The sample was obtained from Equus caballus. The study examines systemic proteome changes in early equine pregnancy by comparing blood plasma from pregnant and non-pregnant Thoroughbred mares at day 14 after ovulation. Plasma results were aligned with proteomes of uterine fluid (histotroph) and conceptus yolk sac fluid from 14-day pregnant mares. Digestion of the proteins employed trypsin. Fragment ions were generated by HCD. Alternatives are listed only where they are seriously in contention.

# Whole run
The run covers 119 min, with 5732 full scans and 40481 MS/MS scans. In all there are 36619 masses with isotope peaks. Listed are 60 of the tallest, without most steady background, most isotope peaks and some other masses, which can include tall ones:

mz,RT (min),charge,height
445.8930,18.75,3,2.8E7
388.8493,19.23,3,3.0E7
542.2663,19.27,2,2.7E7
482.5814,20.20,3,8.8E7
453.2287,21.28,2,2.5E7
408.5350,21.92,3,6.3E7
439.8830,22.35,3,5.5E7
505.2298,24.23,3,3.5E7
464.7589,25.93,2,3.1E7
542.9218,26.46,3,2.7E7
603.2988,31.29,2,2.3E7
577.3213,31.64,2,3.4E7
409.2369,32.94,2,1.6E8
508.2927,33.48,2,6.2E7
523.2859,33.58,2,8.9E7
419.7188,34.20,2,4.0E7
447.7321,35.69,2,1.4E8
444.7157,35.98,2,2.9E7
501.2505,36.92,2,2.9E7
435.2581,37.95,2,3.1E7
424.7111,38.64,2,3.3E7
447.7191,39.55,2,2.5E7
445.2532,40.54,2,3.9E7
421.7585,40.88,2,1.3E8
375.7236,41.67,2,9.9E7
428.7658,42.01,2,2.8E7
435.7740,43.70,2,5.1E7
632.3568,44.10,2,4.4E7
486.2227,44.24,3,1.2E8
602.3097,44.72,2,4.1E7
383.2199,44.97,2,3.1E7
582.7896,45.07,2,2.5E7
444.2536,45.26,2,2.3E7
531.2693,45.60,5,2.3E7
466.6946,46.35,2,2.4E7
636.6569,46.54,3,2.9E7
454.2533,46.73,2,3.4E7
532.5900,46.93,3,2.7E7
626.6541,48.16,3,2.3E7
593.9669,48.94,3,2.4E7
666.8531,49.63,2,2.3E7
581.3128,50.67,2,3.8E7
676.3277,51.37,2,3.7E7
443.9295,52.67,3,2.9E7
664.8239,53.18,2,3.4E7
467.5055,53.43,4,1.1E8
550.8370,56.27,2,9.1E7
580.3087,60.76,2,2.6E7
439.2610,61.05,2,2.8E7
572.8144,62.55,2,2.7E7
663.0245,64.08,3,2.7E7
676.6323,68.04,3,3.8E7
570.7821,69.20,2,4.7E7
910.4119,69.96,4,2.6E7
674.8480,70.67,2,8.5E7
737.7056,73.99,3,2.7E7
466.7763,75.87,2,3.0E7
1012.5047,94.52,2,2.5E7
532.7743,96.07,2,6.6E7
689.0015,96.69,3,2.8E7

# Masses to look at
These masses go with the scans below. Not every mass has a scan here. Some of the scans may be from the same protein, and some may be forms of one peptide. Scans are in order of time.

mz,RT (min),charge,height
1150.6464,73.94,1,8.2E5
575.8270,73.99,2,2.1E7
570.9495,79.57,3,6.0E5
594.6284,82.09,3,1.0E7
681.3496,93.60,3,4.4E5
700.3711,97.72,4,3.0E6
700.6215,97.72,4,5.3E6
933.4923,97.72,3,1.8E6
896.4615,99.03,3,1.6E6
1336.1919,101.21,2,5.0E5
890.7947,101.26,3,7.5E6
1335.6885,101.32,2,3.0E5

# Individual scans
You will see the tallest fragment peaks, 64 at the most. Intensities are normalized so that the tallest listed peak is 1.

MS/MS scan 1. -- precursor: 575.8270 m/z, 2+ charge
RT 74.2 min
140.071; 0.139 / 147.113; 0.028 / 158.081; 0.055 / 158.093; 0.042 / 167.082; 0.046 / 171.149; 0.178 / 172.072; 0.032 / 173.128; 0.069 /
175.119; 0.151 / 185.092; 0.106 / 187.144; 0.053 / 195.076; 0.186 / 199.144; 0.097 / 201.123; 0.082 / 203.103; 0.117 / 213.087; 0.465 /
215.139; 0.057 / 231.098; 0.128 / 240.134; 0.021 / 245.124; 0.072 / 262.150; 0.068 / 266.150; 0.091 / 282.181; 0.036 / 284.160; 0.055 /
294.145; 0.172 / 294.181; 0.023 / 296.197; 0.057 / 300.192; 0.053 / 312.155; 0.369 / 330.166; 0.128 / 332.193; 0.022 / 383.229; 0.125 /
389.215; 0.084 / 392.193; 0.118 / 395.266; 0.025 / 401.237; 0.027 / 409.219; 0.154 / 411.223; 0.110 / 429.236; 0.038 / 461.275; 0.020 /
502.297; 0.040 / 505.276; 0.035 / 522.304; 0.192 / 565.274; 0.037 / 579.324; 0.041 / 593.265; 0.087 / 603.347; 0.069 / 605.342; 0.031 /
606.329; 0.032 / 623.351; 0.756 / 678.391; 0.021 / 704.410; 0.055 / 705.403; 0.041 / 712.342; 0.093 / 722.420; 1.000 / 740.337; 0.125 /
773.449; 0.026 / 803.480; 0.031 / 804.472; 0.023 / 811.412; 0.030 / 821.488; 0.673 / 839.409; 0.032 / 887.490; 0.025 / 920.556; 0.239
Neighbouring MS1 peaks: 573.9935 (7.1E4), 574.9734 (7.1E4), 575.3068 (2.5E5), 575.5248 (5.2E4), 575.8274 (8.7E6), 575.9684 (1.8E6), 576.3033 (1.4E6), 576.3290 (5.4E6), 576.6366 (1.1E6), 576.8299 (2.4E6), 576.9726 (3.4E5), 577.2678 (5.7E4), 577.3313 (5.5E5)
Top candidate: ETVVVTLFSR, 0.99
Labelled peaks: 158.09 y1-17; 171.15 internal VV-28; 173.13 internal TV-28; 175.12 y1; 187.14 internal TL-28; 199.14 internal VV; 201.12 internal TV; 203.10 a2; 213.09 b2-18; 215.14 internal TL; 231.10 b2; 245.12 y2-17; 262.15 y2; 282.18 internal TVV-18; 300.19 internal TVV; 312.16 b3-18; 330.17 b3; 392.19 y3-17; 401.24 a4; 409.22 y3; 411.22 b4-18; 429.24 b4; 461.28 internal VTLF; 502.30 y9-18^2; 505.28 y4-17; 522.30 y4; 605.34 y5-18; 606.33 y5-17; 623.35 y5; 704.41 y6-18; 722.42 y6; 803.48 y7-18; 821.49 y7; 920.56 y8

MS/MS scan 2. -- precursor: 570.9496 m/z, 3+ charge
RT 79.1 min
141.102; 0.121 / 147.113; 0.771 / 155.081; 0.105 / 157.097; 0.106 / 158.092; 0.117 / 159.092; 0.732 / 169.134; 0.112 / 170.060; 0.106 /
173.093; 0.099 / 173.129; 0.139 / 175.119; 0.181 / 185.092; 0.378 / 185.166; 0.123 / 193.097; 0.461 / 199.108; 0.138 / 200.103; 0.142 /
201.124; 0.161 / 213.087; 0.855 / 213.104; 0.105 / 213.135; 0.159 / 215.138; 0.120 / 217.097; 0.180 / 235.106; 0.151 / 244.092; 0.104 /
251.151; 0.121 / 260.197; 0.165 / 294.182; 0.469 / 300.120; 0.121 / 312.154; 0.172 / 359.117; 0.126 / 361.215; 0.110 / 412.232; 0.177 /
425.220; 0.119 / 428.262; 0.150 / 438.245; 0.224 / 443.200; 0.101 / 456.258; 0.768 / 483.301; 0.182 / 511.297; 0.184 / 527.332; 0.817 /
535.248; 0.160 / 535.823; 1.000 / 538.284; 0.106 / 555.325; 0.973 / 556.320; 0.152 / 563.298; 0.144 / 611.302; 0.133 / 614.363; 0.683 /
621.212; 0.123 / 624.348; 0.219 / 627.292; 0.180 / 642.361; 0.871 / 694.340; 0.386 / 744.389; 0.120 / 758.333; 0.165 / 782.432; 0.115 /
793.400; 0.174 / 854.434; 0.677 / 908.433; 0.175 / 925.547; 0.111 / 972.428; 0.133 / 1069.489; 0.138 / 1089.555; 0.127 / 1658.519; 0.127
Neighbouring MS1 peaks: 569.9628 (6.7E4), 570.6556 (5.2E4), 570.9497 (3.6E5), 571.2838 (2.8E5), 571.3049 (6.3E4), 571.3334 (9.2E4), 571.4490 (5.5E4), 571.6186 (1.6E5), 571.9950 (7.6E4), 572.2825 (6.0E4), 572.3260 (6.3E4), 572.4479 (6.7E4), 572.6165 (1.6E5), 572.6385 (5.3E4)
Top candidate: RTPTVSPDVM[Oxidation]WMFK, 0.95
Labelled peaks: 147.11 y1; 159.09 imm W; 294.18 y2; 300.12 internal SPD; 312.15 internal PDV; 425.22 y3; 428.26 a4; 438.25 b4-18; 456.26 b4; 527.33 a5; 535.25 y8^2; 555.33 b5; 611.30 y4; 614.36 a6; 624.35 b6-18; 642.36 b6; 694.34 y5-64; 758.33 y5; 854.43 b8; 908.43 y7-64; 972.43 y7; 1069.49 y8

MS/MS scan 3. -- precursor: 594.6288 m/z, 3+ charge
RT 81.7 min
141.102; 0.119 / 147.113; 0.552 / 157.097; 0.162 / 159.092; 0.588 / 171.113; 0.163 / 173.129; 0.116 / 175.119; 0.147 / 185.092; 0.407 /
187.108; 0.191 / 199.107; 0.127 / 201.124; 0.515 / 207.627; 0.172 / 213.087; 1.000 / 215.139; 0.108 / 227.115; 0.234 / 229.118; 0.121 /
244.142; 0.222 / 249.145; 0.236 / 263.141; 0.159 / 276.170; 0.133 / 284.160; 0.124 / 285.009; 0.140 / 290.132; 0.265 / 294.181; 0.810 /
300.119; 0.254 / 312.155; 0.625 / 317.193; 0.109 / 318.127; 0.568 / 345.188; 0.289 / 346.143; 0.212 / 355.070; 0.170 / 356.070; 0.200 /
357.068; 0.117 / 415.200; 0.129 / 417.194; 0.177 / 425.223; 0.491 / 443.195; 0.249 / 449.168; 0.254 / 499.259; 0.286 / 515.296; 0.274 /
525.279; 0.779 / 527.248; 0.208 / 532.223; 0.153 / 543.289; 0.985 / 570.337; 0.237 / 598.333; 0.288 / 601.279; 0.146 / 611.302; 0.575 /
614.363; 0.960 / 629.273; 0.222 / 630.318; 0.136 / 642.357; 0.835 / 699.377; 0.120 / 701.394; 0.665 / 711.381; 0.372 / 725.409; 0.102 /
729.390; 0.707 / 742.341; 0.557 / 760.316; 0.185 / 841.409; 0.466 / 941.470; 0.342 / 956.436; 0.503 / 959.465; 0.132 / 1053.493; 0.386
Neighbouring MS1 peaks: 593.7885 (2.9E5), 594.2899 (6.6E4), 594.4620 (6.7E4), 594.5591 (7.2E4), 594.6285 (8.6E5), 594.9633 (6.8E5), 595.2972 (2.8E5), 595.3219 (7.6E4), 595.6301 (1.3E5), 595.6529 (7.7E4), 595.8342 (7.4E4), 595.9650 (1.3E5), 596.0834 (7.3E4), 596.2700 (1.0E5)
Compared with scan 2, the neutral mass is about 71.04 Da heavier. Recurring here: that scan's y1, y2, y3 and y4.
Top candidate: SRTPTVSPDVMWMFK, 0.99
Labelled peaks: 147.11 y1; 157.10 internal SP-28; 159.09 imm W; 171.11 internal TP-28; 173.13 internal TV-28; 185.09 internal SP; 187.11 internal VS; 199.11 internal TP; 201.12 internal TV; 213.09 internal PD; 227.12 b2-17; 244.14 b2; 263.14 b5-18^2; 276.17 y2-18; 284.16 internal VSP; 290.13 internal MW-28; 294.18 y2; 300.12 internal SPD; 312.16 internal PDV; 317.19 a3; 318.13 internal MW; 345.19 b3; 346.14 internal DVM; 417.19 internal VMW; 425.22 y3; 443.20 internal PDVM; 449.17 internal MWM; 515.30 a5; 525.28 b5-18; 527.25 y8^2; 532.22 internal DVMW; 543.29 b5; 611.30 y4; 614.36 a6; 629.27 internal PDVMW; 642.36 b6; 701.39 a7; 711.38 b7-18; 729.39 b7; 742.34 y5; 760.32 internal PDVMWM; 841.41 y6; 941.47 b9; 956.44 y7; 1053.49 y8

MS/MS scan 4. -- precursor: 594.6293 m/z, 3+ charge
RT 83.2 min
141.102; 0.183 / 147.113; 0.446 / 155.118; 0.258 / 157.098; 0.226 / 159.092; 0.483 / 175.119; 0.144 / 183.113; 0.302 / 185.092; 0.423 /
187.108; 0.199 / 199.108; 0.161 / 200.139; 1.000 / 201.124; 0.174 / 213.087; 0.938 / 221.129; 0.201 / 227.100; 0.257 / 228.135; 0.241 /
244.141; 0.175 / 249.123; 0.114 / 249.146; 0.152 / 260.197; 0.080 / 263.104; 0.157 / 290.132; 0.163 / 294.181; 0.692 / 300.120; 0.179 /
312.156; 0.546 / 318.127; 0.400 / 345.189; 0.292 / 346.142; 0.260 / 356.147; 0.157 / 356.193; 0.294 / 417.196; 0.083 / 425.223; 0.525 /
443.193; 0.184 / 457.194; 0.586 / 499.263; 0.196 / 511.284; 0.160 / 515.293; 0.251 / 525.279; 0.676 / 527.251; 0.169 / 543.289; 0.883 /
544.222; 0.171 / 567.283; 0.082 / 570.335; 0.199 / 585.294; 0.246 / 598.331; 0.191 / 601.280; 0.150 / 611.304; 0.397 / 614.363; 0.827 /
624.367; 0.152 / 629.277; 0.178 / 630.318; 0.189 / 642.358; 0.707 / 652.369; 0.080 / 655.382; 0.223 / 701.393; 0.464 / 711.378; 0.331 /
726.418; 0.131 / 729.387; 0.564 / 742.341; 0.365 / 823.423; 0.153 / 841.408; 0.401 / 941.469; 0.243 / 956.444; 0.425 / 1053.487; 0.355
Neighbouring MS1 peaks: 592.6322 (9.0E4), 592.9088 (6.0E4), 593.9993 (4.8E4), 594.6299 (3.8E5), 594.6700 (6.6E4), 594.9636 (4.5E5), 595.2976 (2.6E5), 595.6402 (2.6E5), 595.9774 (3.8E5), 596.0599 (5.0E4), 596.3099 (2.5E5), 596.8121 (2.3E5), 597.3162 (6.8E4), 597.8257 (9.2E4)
The same precursor as scan 3. The peaks in common include scan 3's y2, y3, y4, y5, y6, y7, y8 and y8^2.
Top candidate: SRTPTVSPDVMWMFK, 0.99
Labelled peaks: 147.11 y1; 157.10 internal SP-28; 159.09 imm W; 183.11 internal TV-18; 185.09 internal SP; 187.11 internal VS; 199.11 internal TP; 201.12 internal TV; 213.09 internal PD; 244.14 b2; 290.13 internal MW-28; 294.18 y2; 300.12 internal SPD; 312.16 internal PDV; 318.13 internal MW; 345.19 b3; 346.14 internal DVM; 356.19 b7-18^2; 417.20 internal VMW; 425.22 y3; 443.19 internal PDVM; 515.29 a5; 525.28 b5-18; 527.25 y8^2; 543.29 b5; 611.30 y4; 614.36 a6; 629.28 internal PDVMW; 642.36 b6; 701.39 a7; 711.38 b7-18; 729.39 b7; 742.34 y5; 841.41 y6; 941.47 b9; 956.44 y7; 1053.49 y8

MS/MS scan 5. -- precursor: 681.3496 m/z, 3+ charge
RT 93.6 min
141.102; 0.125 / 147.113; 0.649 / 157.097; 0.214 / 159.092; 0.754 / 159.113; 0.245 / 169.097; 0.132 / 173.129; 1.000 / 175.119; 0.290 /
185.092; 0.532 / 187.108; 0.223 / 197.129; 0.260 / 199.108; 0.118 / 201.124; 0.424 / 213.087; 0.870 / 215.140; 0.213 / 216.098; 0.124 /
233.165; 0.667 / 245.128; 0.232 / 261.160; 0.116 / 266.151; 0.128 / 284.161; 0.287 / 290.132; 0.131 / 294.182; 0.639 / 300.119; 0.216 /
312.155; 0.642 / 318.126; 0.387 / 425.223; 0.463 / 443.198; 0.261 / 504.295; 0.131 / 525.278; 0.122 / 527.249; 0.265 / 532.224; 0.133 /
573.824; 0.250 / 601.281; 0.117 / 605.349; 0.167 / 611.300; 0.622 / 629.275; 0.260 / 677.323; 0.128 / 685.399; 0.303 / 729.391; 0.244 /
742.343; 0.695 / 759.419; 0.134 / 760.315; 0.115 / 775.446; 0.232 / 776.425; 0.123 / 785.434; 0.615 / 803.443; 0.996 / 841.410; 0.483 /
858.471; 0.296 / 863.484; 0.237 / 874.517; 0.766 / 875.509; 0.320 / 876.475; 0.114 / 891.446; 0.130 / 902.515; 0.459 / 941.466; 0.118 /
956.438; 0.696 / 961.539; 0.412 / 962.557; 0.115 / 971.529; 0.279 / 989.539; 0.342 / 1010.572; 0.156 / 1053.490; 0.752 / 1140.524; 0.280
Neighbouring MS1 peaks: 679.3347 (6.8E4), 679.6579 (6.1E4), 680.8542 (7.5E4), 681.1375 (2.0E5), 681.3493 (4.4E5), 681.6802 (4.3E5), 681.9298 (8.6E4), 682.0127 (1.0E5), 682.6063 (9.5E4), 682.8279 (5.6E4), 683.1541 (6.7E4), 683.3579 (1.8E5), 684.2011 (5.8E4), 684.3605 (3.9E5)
Against scan 4, the neutral mass is about 260.16 Da heavier. Recurring here: scan 4's y2, y3, y4, y5, y6, y7, y8 and y8^2. Moved by the same mass: scan 4's b2 to 504.30 (b4 here), b5 to 803.44 (b7 here), b6 to 902.52 (b8 here), b7 to 989.54 (b9 here).
Top candidate: LFSRTPTVSPDVMWMFK, 0.90
Labelled peaks: 147.11 y1; 157.10 internal SP-28; 159.09 imm W; 159.11 internal VS-28; 169.10 internal VS-18; 173.13 internal TV-28; 185.09 internal SP; 187.11 internal VS; 199.11 internal TP; 201.12 internal TV; 213.09 internal PD; 233.17 a2; 261.16 b2; 266.15 internal VSP-18; 284.16 internal VSP; 290.13 internal MW-28; 294.18 y2; 300.12 internal SPD; 312.16 internal PDV; 318.13 internal MW; 425.22 y3; 443.20 internal PDVM; 504.30 b4; 527.25 y8^2; 532.22 internal DVMW; 611.30 y4; 629.28 internal PDVMW; 742.34 y5; 760.32 internal PDVMWM; 775.45 a7; 785.43 b7-18; 803.44 b7; 841.41 y6; 874.52 a8; 891.45 y15^2; 902.52 b8; 956.44 y7; 971.53 b9-18; 989.54 b9; 1053.49 y8; 1140.52 y9

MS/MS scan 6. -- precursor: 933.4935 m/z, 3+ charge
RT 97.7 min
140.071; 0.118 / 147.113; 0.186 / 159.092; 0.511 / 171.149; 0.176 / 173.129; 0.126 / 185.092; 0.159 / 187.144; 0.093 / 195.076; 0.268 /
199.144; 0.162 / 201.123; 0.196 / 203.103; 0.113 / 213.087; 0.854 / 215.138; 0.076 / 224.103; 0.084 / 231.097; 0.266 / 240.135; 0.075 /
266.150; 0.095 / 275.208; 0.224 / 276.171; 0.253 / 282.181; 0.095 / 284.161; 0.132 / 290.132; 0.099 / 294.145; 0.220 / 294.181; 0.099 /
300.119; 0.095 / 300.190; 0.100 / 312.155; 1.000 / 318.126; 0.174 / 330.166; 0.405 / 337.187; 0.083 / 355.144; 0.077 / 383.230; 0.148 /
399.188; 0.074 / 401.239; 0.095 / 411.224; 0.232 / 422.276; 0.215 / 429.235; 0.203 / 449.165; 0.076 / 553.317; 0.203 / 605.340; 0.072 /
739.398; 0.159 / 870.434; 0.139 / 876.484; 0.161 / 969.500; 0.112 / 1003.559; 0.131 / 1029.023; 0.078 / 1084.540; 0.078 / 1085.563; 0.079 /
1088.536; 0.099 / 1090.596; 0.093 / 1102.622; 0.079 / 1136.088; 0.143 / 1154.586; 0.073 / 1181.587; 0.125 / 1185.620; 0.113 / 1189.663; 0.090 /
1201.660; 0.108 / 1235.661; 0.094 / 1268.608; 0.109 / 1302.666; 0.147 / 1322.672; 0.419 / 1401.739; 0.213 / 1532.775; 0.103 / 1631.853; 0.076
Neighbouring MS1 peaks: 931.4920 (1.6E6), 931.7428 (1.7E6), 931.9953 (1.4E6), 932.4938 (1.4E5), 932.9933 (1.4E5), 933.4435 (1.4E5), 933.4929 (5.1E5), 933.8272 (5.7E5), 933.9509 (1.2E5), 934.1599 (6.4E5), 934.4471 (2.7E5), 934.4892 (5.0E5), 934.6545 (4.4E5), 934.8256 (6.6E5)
Against scan 1, this peptide measures about 1647.82 Da heavier. Shared peaks include that scan's b2, b3 and b4.
Top candidate: ETVVVTLFSRTPTVSPDVMWMFKK, 0.99
Labelled peaks: 147.11 y1; 159.09 imm W; 171.15 internal VV-28; 173.13 internal TV-28; 185.09 internal SP; 187.14 internal TL-28; 199.14 internal VV; 201.12 internal TV; 203.10 a2; 213.09 b2-18; 215.14 internal TL; 231.10 b2; 266.15 internal VSP-18; 275.21 y2; 276.17 internal FK; 282.18 internal TVV-18; 284.16 internal VSP; 290.13 internal MW-28; 300.12 internal SPD; 300.19 internal TVV; 312.16 b3-18; 318.13 internal MW; 330.17 b3; 399.19 internal VSPD; 401.24 a4; 411.22 b4-18; 422.28 y3; 429.24 b4; 449.17 internal MWM; 553.32 y4; 739.40 y5; 870.43 y6; 969.50 y7; 1029.02 y17^2; 1084.54 y8; 1085.56 y18^2; 1136.09 y19^2; 1181.59 y9; 1185.62 y20^2; 1268.61 y10

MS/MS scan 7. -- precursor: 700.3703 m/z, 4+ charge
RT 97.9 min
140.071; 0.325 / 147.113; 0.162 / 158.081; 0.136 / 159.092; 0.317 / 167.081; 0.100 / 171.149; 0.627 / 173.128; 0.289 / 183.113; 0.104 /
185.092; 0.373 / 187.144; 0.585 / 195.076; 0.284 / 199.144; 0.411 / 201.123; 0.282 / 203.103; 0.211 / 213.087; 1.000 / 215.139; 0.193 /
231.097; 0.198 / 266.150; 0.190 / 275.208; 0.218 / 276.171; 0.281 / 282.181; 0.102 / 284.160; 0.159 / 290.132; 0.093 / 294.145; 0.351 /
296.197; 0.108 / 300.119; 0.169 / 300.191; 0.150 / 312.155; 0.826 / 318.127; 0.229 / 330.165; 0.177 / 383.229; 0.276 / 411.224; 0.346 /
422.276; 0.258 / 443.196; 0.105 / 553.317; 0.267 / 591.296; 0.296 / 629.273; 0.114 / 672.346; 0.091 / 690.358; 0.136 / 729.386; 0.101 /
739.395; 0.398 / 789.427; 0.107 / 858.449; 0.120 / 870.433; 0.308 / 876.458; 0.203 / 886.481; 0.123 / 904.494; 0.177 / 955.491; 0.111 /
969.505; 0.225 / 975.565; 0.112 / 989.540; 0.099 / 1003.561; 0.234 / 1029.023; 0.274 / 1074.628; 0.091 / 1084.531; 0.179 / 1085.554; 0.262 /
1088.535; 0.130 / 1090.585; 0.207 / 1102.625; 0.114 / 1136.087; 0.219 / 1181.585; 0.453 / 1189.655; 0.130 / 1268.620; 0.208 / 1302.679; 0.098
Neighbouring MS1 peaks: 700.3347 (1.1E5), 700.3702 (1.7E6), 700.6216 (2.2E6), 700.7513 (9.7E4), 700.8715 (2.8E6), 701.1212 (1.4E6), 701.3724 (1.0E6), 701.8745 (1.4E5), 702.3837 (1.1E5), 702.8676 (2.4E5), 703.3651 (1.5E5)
The same neutral mass as scan 6, at another charge and at about the same time. Shared peaks include scan 6's y6, y7, y8, y9, y10, y17^2, y18^2 and y19^2.
Top candidate: ETVVVTLFSRTPTVSPDVMWMFKK, 0.99
Labelled peaks: 147.11 y1; 159.09 imm W; 167.08 internal SP-18; 171.15 internal VV-28; 173.13 internal TV-28; 183.11 internal TV-18; 185.09 internal SP; 187.14 internal TL-28; 199.14 internal VV; 201.12 internal TV; 203.10 a2; 213.09 b2-18; 215.14 internal TL; 231.10 b2; 266.15 internal VSP-18; 275.21 y2; 276.17 internal FK; 282.18 internal TVV-18; 284.16 internal VSP; 290.13 internal MW-28; 300.12 internal SPD; 300.19 internal TVV; 312.16 b3-18; 318.13 internal MW; 330.17 b3; 411.22 b4-18; 422.28 y3; 443.20 internal PDVM; 553.32 y4; 591.30 y9^2; 629.27 internal PDVMW; 739.40 y5; 870.43 y6; 955.49 y16^2; 969.51 y7; 1029.02 y17^2; 1084.53 y8; 1085.55 y18^2; 1136.09 y19^2; 1181.59 y9; 1268.62 y10

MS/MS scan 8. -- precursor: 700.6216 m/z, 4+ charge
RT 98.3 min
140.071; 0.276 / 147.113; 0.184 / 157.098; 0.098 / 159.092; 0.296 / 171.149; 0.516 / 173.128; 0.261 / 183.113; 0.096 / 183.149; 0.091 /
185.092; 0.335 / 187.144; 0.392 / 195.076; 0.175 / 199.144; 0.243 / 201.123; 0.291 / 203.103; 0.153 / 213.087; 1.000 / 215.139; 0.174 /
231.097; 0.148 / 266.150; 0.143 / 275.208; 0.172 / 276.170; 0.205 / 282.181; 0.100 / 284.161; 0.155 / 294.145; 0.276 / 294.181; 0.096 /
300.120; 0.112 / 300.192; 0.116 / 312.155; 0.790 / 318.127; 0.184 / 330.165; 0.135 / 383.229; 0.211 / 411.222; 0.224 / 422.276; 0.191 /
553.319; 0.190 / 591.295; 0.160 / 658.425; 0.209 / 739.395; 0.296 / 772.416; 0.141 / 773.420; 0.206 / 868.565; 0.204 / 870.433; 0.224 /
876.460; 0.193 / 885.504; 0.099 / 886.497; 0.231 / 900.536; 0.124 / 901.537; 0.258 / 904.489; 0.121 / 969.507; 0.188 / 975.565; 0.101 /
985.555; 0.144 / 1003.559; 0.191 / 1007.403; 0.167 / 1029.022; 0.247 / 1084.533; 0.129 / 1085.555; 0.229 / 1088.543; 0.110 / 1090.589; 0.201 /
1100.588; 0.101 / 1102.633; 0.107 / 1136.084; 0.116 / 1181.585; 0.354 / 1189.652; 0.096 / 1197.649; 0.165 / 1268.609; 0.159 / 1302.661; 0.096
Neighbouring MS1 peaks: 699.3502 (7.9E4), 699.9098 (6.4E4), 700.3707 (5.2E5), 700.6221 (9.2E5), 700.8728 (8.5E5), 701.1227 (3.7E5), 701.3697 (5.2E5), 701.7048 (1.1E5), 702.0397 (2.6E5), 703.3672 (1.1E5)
Top candidate: ETVVVTLFSRTPTVSPDVMWMFKK via the M+1 peak, 0.99
Labelled peaks: 147.11 y1; 157.10 internal SP-28; 159.09 imm W; 171.15 internal VV-28; 173.13 internal TV-28; 183.11 internal TV-18; 185.09 internal SP; 187.14 internal TL-28; 199.14 internal VV; 201.12 internal TV; 203.10 a2; 213.09 b2-18; 215.14 internal TL; 231.10 b2; 266.15 internal VSP-18; 275.21 y2; 276.17 internal FK; 282.18 internal TVV-18; 284.16 internal VSP; 300.12 internal SPD; 300.19 internal TVV; 312.16 b3-18; 318.13 internal MW; 330.17 b3; 411.22 b4-18; 422.28 y3; 553.32 y4; 591.30 y9^2; 739.40 y5; 870.43 y6; 969.51 y7; 1029.02 y17^2; 1084.53 y8; 1085.56 y18^2; 1136.08 y19^2; 1181.59 y9; 1268.61 y10

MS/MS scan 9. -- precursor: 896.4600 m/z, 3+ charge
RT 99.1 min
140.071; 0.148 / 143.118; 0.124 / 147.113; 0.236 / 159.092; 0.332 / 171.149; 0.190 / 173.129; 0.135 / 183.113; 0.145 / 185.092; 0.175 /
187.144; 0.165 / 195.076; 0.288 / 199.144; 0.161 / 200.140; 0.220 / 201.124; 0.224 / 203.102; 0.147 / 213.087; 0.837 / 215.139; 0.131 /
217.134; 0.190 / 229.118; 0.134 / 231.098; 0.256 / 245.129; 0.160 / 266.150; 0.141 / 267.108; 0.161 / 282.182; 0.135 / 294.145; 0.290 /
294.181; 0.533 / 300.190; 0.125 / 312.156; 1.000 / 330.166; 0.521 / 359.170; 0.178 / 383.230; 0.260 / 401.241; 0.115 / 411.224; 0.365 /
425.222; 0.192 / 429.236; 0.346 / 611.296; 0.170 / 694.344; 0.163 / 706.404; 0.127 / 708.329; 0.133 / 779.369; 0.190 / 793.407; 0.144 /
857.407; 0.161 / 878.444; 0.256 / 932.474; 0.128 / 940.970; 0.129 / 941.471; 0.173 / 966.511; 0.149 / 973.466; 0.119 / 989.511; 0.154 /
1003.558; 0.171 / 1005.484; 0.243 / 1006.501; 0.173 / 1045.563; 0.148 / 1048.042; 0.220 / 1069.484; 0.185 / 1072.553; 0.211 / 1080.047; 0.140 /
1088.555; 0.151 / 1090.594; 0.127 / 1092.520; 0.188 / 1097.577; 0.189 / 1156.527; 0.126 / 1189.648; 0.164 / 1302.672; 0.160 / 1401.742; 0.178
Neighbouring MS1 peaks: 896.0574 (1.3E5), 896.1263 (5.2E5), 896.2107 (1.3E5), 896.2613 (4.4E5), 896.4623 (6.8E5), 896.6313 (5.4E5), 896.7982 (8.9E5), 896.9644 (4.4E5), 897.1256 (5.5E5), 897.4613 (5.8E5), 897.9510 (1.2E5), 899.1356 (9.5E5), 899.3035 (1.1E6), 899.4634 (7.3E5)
Top candidate: ETVVVTLFSRTPTVSPDVM[Oxidation]WMFK via the M+1 peak, 0.98
Labelled peaks: 147.11 y1; 159.09 imm W; 171.15 internal VV-28; 173.13 internal TV-28; 183.11 internal TV-18; 185.09 internal SP; 187.14 internal TL-28; 199.14 internal VV; 201.12 internal TV; 203.10 a2; 213.09 b2-18; 215.14 internal TL; 231.10 b2; 282.18 internal TVV-18; 294.18 y2; 300.19 internal TVV; 312.16 b3-18; 330.17 b3; 401.24 a4; 411.22 b4-18; 425.22 y3; 429.24 b4; 611.30 y4; 694.34 y5-64; 793.41 y6-64; 857.41 y6; 1005.48 y8-64; 1048.04 y18-64^2; 1069.48 y8; 1080.05 y18^2; 1092.52 y9-64; 1156.53 y9

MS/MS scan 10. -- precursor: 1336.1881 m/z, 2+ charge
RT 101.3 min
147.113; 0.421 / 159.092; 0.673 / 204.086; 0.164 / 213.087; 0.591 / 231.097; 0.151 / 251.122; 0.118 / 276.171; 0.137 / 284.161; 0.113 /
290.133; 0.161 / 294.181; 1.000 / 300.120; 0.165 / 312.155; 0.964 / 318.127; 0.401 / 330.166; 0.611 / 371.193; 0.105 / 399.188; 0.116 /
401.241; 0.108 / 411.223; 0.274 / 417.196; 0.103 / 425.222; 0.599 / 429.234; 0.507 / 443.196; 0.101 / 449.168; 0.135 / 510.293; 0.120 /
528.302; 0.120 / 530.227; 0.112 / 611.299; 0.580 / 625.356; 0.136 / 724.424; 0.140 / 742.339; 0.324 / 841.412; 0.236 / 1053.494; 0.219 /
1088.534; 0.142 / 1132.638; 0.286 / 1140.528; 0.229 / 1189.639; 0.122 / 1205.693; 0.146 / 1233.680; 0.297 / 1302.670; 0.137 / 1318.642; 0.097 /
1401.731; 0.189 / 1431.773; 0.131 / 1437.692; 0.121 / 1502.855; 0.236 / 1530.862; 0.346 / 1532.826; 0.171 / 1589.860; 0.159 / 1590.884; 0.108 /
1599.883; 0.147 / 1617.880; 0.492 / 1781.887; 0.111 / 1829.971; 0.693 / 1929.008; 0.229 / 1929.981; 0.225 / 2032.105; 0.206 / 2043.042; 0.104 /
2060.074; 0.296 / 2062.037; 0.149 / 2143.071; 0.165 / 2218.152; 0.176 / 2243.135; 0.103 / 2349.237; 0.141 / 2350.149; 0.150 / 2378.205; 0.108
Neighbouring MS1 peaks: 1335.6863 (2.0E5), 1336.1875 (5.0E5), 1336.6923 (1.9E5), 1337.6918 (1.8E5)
Top candidate: ETVVVTLFSRTPTVSPDVMWMFK via the M+1 peak, 0.99
Labelled peaks: 147.11 y1; 159.09 imm W; 213.09 b2-18; 231.10 b2; 276.17 y2-18; 284.16 internal VSP; 290.13 internal MW-28; 294.18 y2; 300.12 internal SPD; 312.16 b3-18; 318.13 internal MW; 330.17 b3; 399.19 internal VSPD; 401.24 a4; 411.22 b4-18; 417.20 internal VMW; 425.22 y3; 429.23 b4; 443.20 internal PDVM; 449.17 internal MWM; 510.29 b5-18; 528.30 b5; 611.30 y4; 724.42 b7-18; 742.34 y5; 841.41 y6; 1053.49 y8; 1132.64 b10; 1140.53 y9; 1205.69 a11; 1233.68 b11; 1431.77 b13; 1437.69 y12; 1502.86 a14; 1530.86 b14; 1599.88 b15-18; 1617.88 b15; 1781.89 y15; 1829.97 b17; 1929.01 b18; 2043.04 b19-17; 2060.07 b19; 2143.07 y18

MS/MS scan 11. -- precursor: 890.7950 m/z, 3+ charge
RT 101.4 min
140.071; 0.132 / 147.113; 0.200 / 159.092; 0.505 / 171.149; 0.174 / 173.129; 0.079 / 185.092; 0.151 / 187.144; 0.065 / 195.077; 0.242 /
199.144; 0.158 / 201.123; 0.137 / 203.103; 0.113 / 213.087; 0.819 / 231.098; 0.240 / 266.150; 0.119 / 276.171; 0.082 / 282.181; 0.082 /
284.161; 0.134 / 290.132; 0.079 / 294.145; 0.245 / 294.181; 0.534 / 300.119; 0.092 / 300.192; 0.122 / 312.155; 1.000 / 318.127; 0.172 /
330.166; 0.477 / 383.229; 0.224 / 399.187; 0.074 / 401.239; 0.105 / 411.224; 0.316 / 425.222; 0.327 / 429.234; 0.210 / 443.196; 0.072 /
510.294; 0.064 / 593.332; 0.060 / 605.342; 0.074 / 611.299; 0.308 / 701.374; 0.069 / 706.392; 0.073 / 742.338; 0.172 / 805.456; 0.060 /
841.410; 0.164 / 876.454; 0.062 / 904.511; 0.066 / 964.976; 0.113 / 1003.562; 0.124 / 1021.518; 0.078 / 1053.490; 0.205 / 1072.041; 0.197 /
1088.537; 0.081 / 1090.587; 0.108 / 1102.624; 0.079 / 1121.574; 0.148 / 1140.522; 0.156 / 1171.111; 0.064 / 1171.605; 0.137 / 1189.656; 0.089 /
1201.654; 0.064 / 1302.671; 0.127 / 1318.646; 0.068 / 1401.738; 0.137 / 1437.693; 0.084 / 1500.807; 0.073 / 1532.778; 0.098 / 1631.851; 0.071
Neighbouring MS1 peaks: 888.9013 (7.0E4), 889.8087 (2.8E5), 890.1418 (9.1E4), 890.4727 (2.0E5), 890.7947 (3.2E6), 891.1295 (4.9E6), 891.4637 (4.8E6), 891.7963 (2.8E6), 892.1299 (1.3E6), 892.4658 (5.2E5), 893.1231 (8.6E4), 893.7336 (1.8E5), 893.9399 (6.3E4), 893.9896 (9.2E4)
Relative to scan 7, the neutral mass is about 128.09 Da lighter. Recurring here: scan 7's b2, b3 and y1. Moved by the same mass: that scan's y3 to 294.18 (y2 here), y4 to 425.22 (y3 here), y5 to 611.30 (y4 here), y6 to 742.34 (y5 here), y7 to 841.41 (y6 here).
Top candidate: ETVVVTLFSRTPTVSPDVMWMFK, 0.99
Labelled peaks: 147.11 y1; 159.09 imm W; 171.15 internal VV-28; 173.13 internal TV-28; 185.09 internal SP; 199.14 internal VV; 201.12 internal TV; 203.10 a2; 213.09 b2-18; 231.10 b2; 266.15 internal VSP-18; 276.17 y2-18; 282.18 internal TVV-18; 284.16 internal VSP; 290.13 internal MW-28; 294.18 y2; 300.12 internal SPD; 300.19 internal TVV; 312.16 b3-18; 318.13 internal MW; 330.17 b3; 399.19 internal VSPD; 401.24 a4; 411.22 b4-18; 425.22 y3; 429.23 b4; 443.20 internal PDVM; 510.29 b5-18; 611.30 y4; 742.34 y5; 841.41 y6; 964.98 y16^2; 1021.52 y17^2; 1053.49 y8; 1072.04 y18^2; 1121.57 y19^2; 1140.52 y9; 1171.11 y20^2; 1171.61 y20^2 isotope; 1437.69 y12

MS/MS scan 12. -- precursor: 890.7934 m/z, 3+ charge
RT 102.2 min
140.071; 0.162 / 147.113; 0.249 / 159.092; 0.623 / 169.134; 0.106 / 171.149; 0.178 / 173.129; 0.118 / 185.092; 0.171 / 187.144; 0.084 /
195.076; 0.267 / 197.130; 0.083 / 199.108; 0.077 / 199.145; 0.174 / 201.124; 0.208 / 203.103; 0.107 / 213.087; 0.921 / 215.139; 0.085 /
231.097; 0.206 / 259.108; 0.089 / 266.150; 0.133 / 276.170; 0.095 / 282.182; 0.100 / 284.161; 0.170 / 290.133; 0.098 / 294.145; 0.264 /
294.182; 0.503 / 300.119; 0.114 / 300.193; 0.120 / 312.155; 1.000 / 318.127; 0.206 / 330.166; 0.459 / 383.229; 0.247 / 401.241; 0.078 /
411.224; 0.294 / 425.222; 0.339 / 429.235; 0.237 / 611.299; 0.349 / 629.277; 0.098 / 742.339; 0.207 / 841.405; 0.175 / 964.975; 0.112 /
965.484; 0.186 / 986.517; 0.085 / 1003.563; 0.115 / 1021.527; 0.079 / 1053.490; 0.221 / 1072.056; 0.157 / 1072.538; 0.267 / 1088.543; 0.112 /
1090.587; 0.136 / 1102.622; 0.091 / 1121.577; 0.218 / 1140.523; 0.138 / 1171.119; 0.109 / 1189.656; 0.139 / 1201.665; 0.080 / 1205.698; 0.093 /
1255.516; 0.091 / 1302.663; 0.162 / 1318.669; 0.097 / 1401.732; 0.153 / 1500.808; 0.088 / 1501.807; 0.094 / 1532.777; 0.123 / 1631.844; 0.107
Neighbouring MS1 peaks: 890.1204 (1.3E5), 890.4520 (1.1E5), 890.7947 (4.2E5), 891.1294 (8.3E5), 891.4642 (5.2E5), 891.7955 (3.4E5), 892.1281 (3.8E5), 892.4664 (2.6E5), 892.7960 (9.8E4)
The same precursor as scan 11. The peaks in common include that scan's y5, y6, y8, y9, y16^2, y17^2, y19^2 and y20^2.
Top candidate: ETVVVTLFSRTPTVSPDVMWMFK, 0.99
Labelled peaks: 147.11 y1; 159.09 imm W; 171.15 internal VV-28; 173.13 internal TV-28; 185.09 internal SP; 187.14 internal TL-28; 197.13 internal TL-18; 199.11 internal TP; 199.15 internal VV; 201.12 internal TV; 203.10 a2; 213.09 b2-18; 215.14 internal TL; 231.10 b2; 266.15 internal VSP-18; 276.17 y2-18; 282.18 internal TVV-18; 284.16 internal VSP; 290.13 internal MW-28; 294.18 y2; 300.12 internal SPD; 300.19 internal TVV; 312.16 b3-18; 318.13 internal MW; 330.17 b3; 401.24 a4; 411.22 b4-18; 425.22 y3; 429.24 b4; 611.30 y4; 629.28 internal PDVMW; 742.34 y5; 841.41 y6; 964.98 y16^2; 965.48 y16^2 isotope; 1021.53 y17^2; 1053.49 y8; 1121.58 y19^2; 1140.52 y9; 1171.12 y20^2

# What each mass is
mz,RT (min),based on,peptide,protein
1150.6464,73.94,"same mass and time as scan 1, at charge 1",ETVVVTLFSR,Uterocalin (Q28388)
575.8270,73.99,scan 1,ETVVVTLFSR,Uterocalin (Q28388)
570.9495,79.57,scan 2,RTPTVSPDVM[Oxidation]WMFK,Uterocalin (Q28388)
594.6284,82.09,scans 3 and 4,SRTPTVSPDVMWMFK,Uterocalin (Q28388)
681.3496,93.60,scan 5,LFSRTPTVSPDVMWMFK,Uterocalin (Q28388)
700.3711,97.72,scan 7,ETVVVTLFSRTPTVSPDVMWMFKK,Uterocalin (Q28388)
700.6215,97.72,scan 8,ETVVVTLFSRTPTVSPDVMWMFKK via the M+1 peak,Uterocalin (Q28388)
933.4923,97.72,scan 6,ETVVVTLFSRTPTVSPDVMWMFKK,Uterocalin (Q28388)
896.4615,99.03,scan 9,ETVVVTLFSRTPTVSPDVM[Oxidation]WMFK via the M+1 peak,Uterocalin (Q28388)
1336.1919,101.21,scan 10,ETVVVTLFSRTPTVSPDVMWMFK via the M+1 peak,Uterocalin (Q28388)
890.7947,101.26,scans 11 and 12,ETVVVTLFSRTPTVSPDVMWMFK,Uterocalin (Q28388)
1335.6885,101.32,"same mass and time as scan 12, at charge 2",ETVVVTLFSRTPTVSPDVMWMFK,Uterocalin (Q28388)

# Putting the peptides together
- Scans 1, 2, 3, 4, 5, 6, 7, 8, 9, 10, 11 and 12: 6 peptides of Uterocalin (Q28388). These scans cover residues 131-154 of its 180 residues.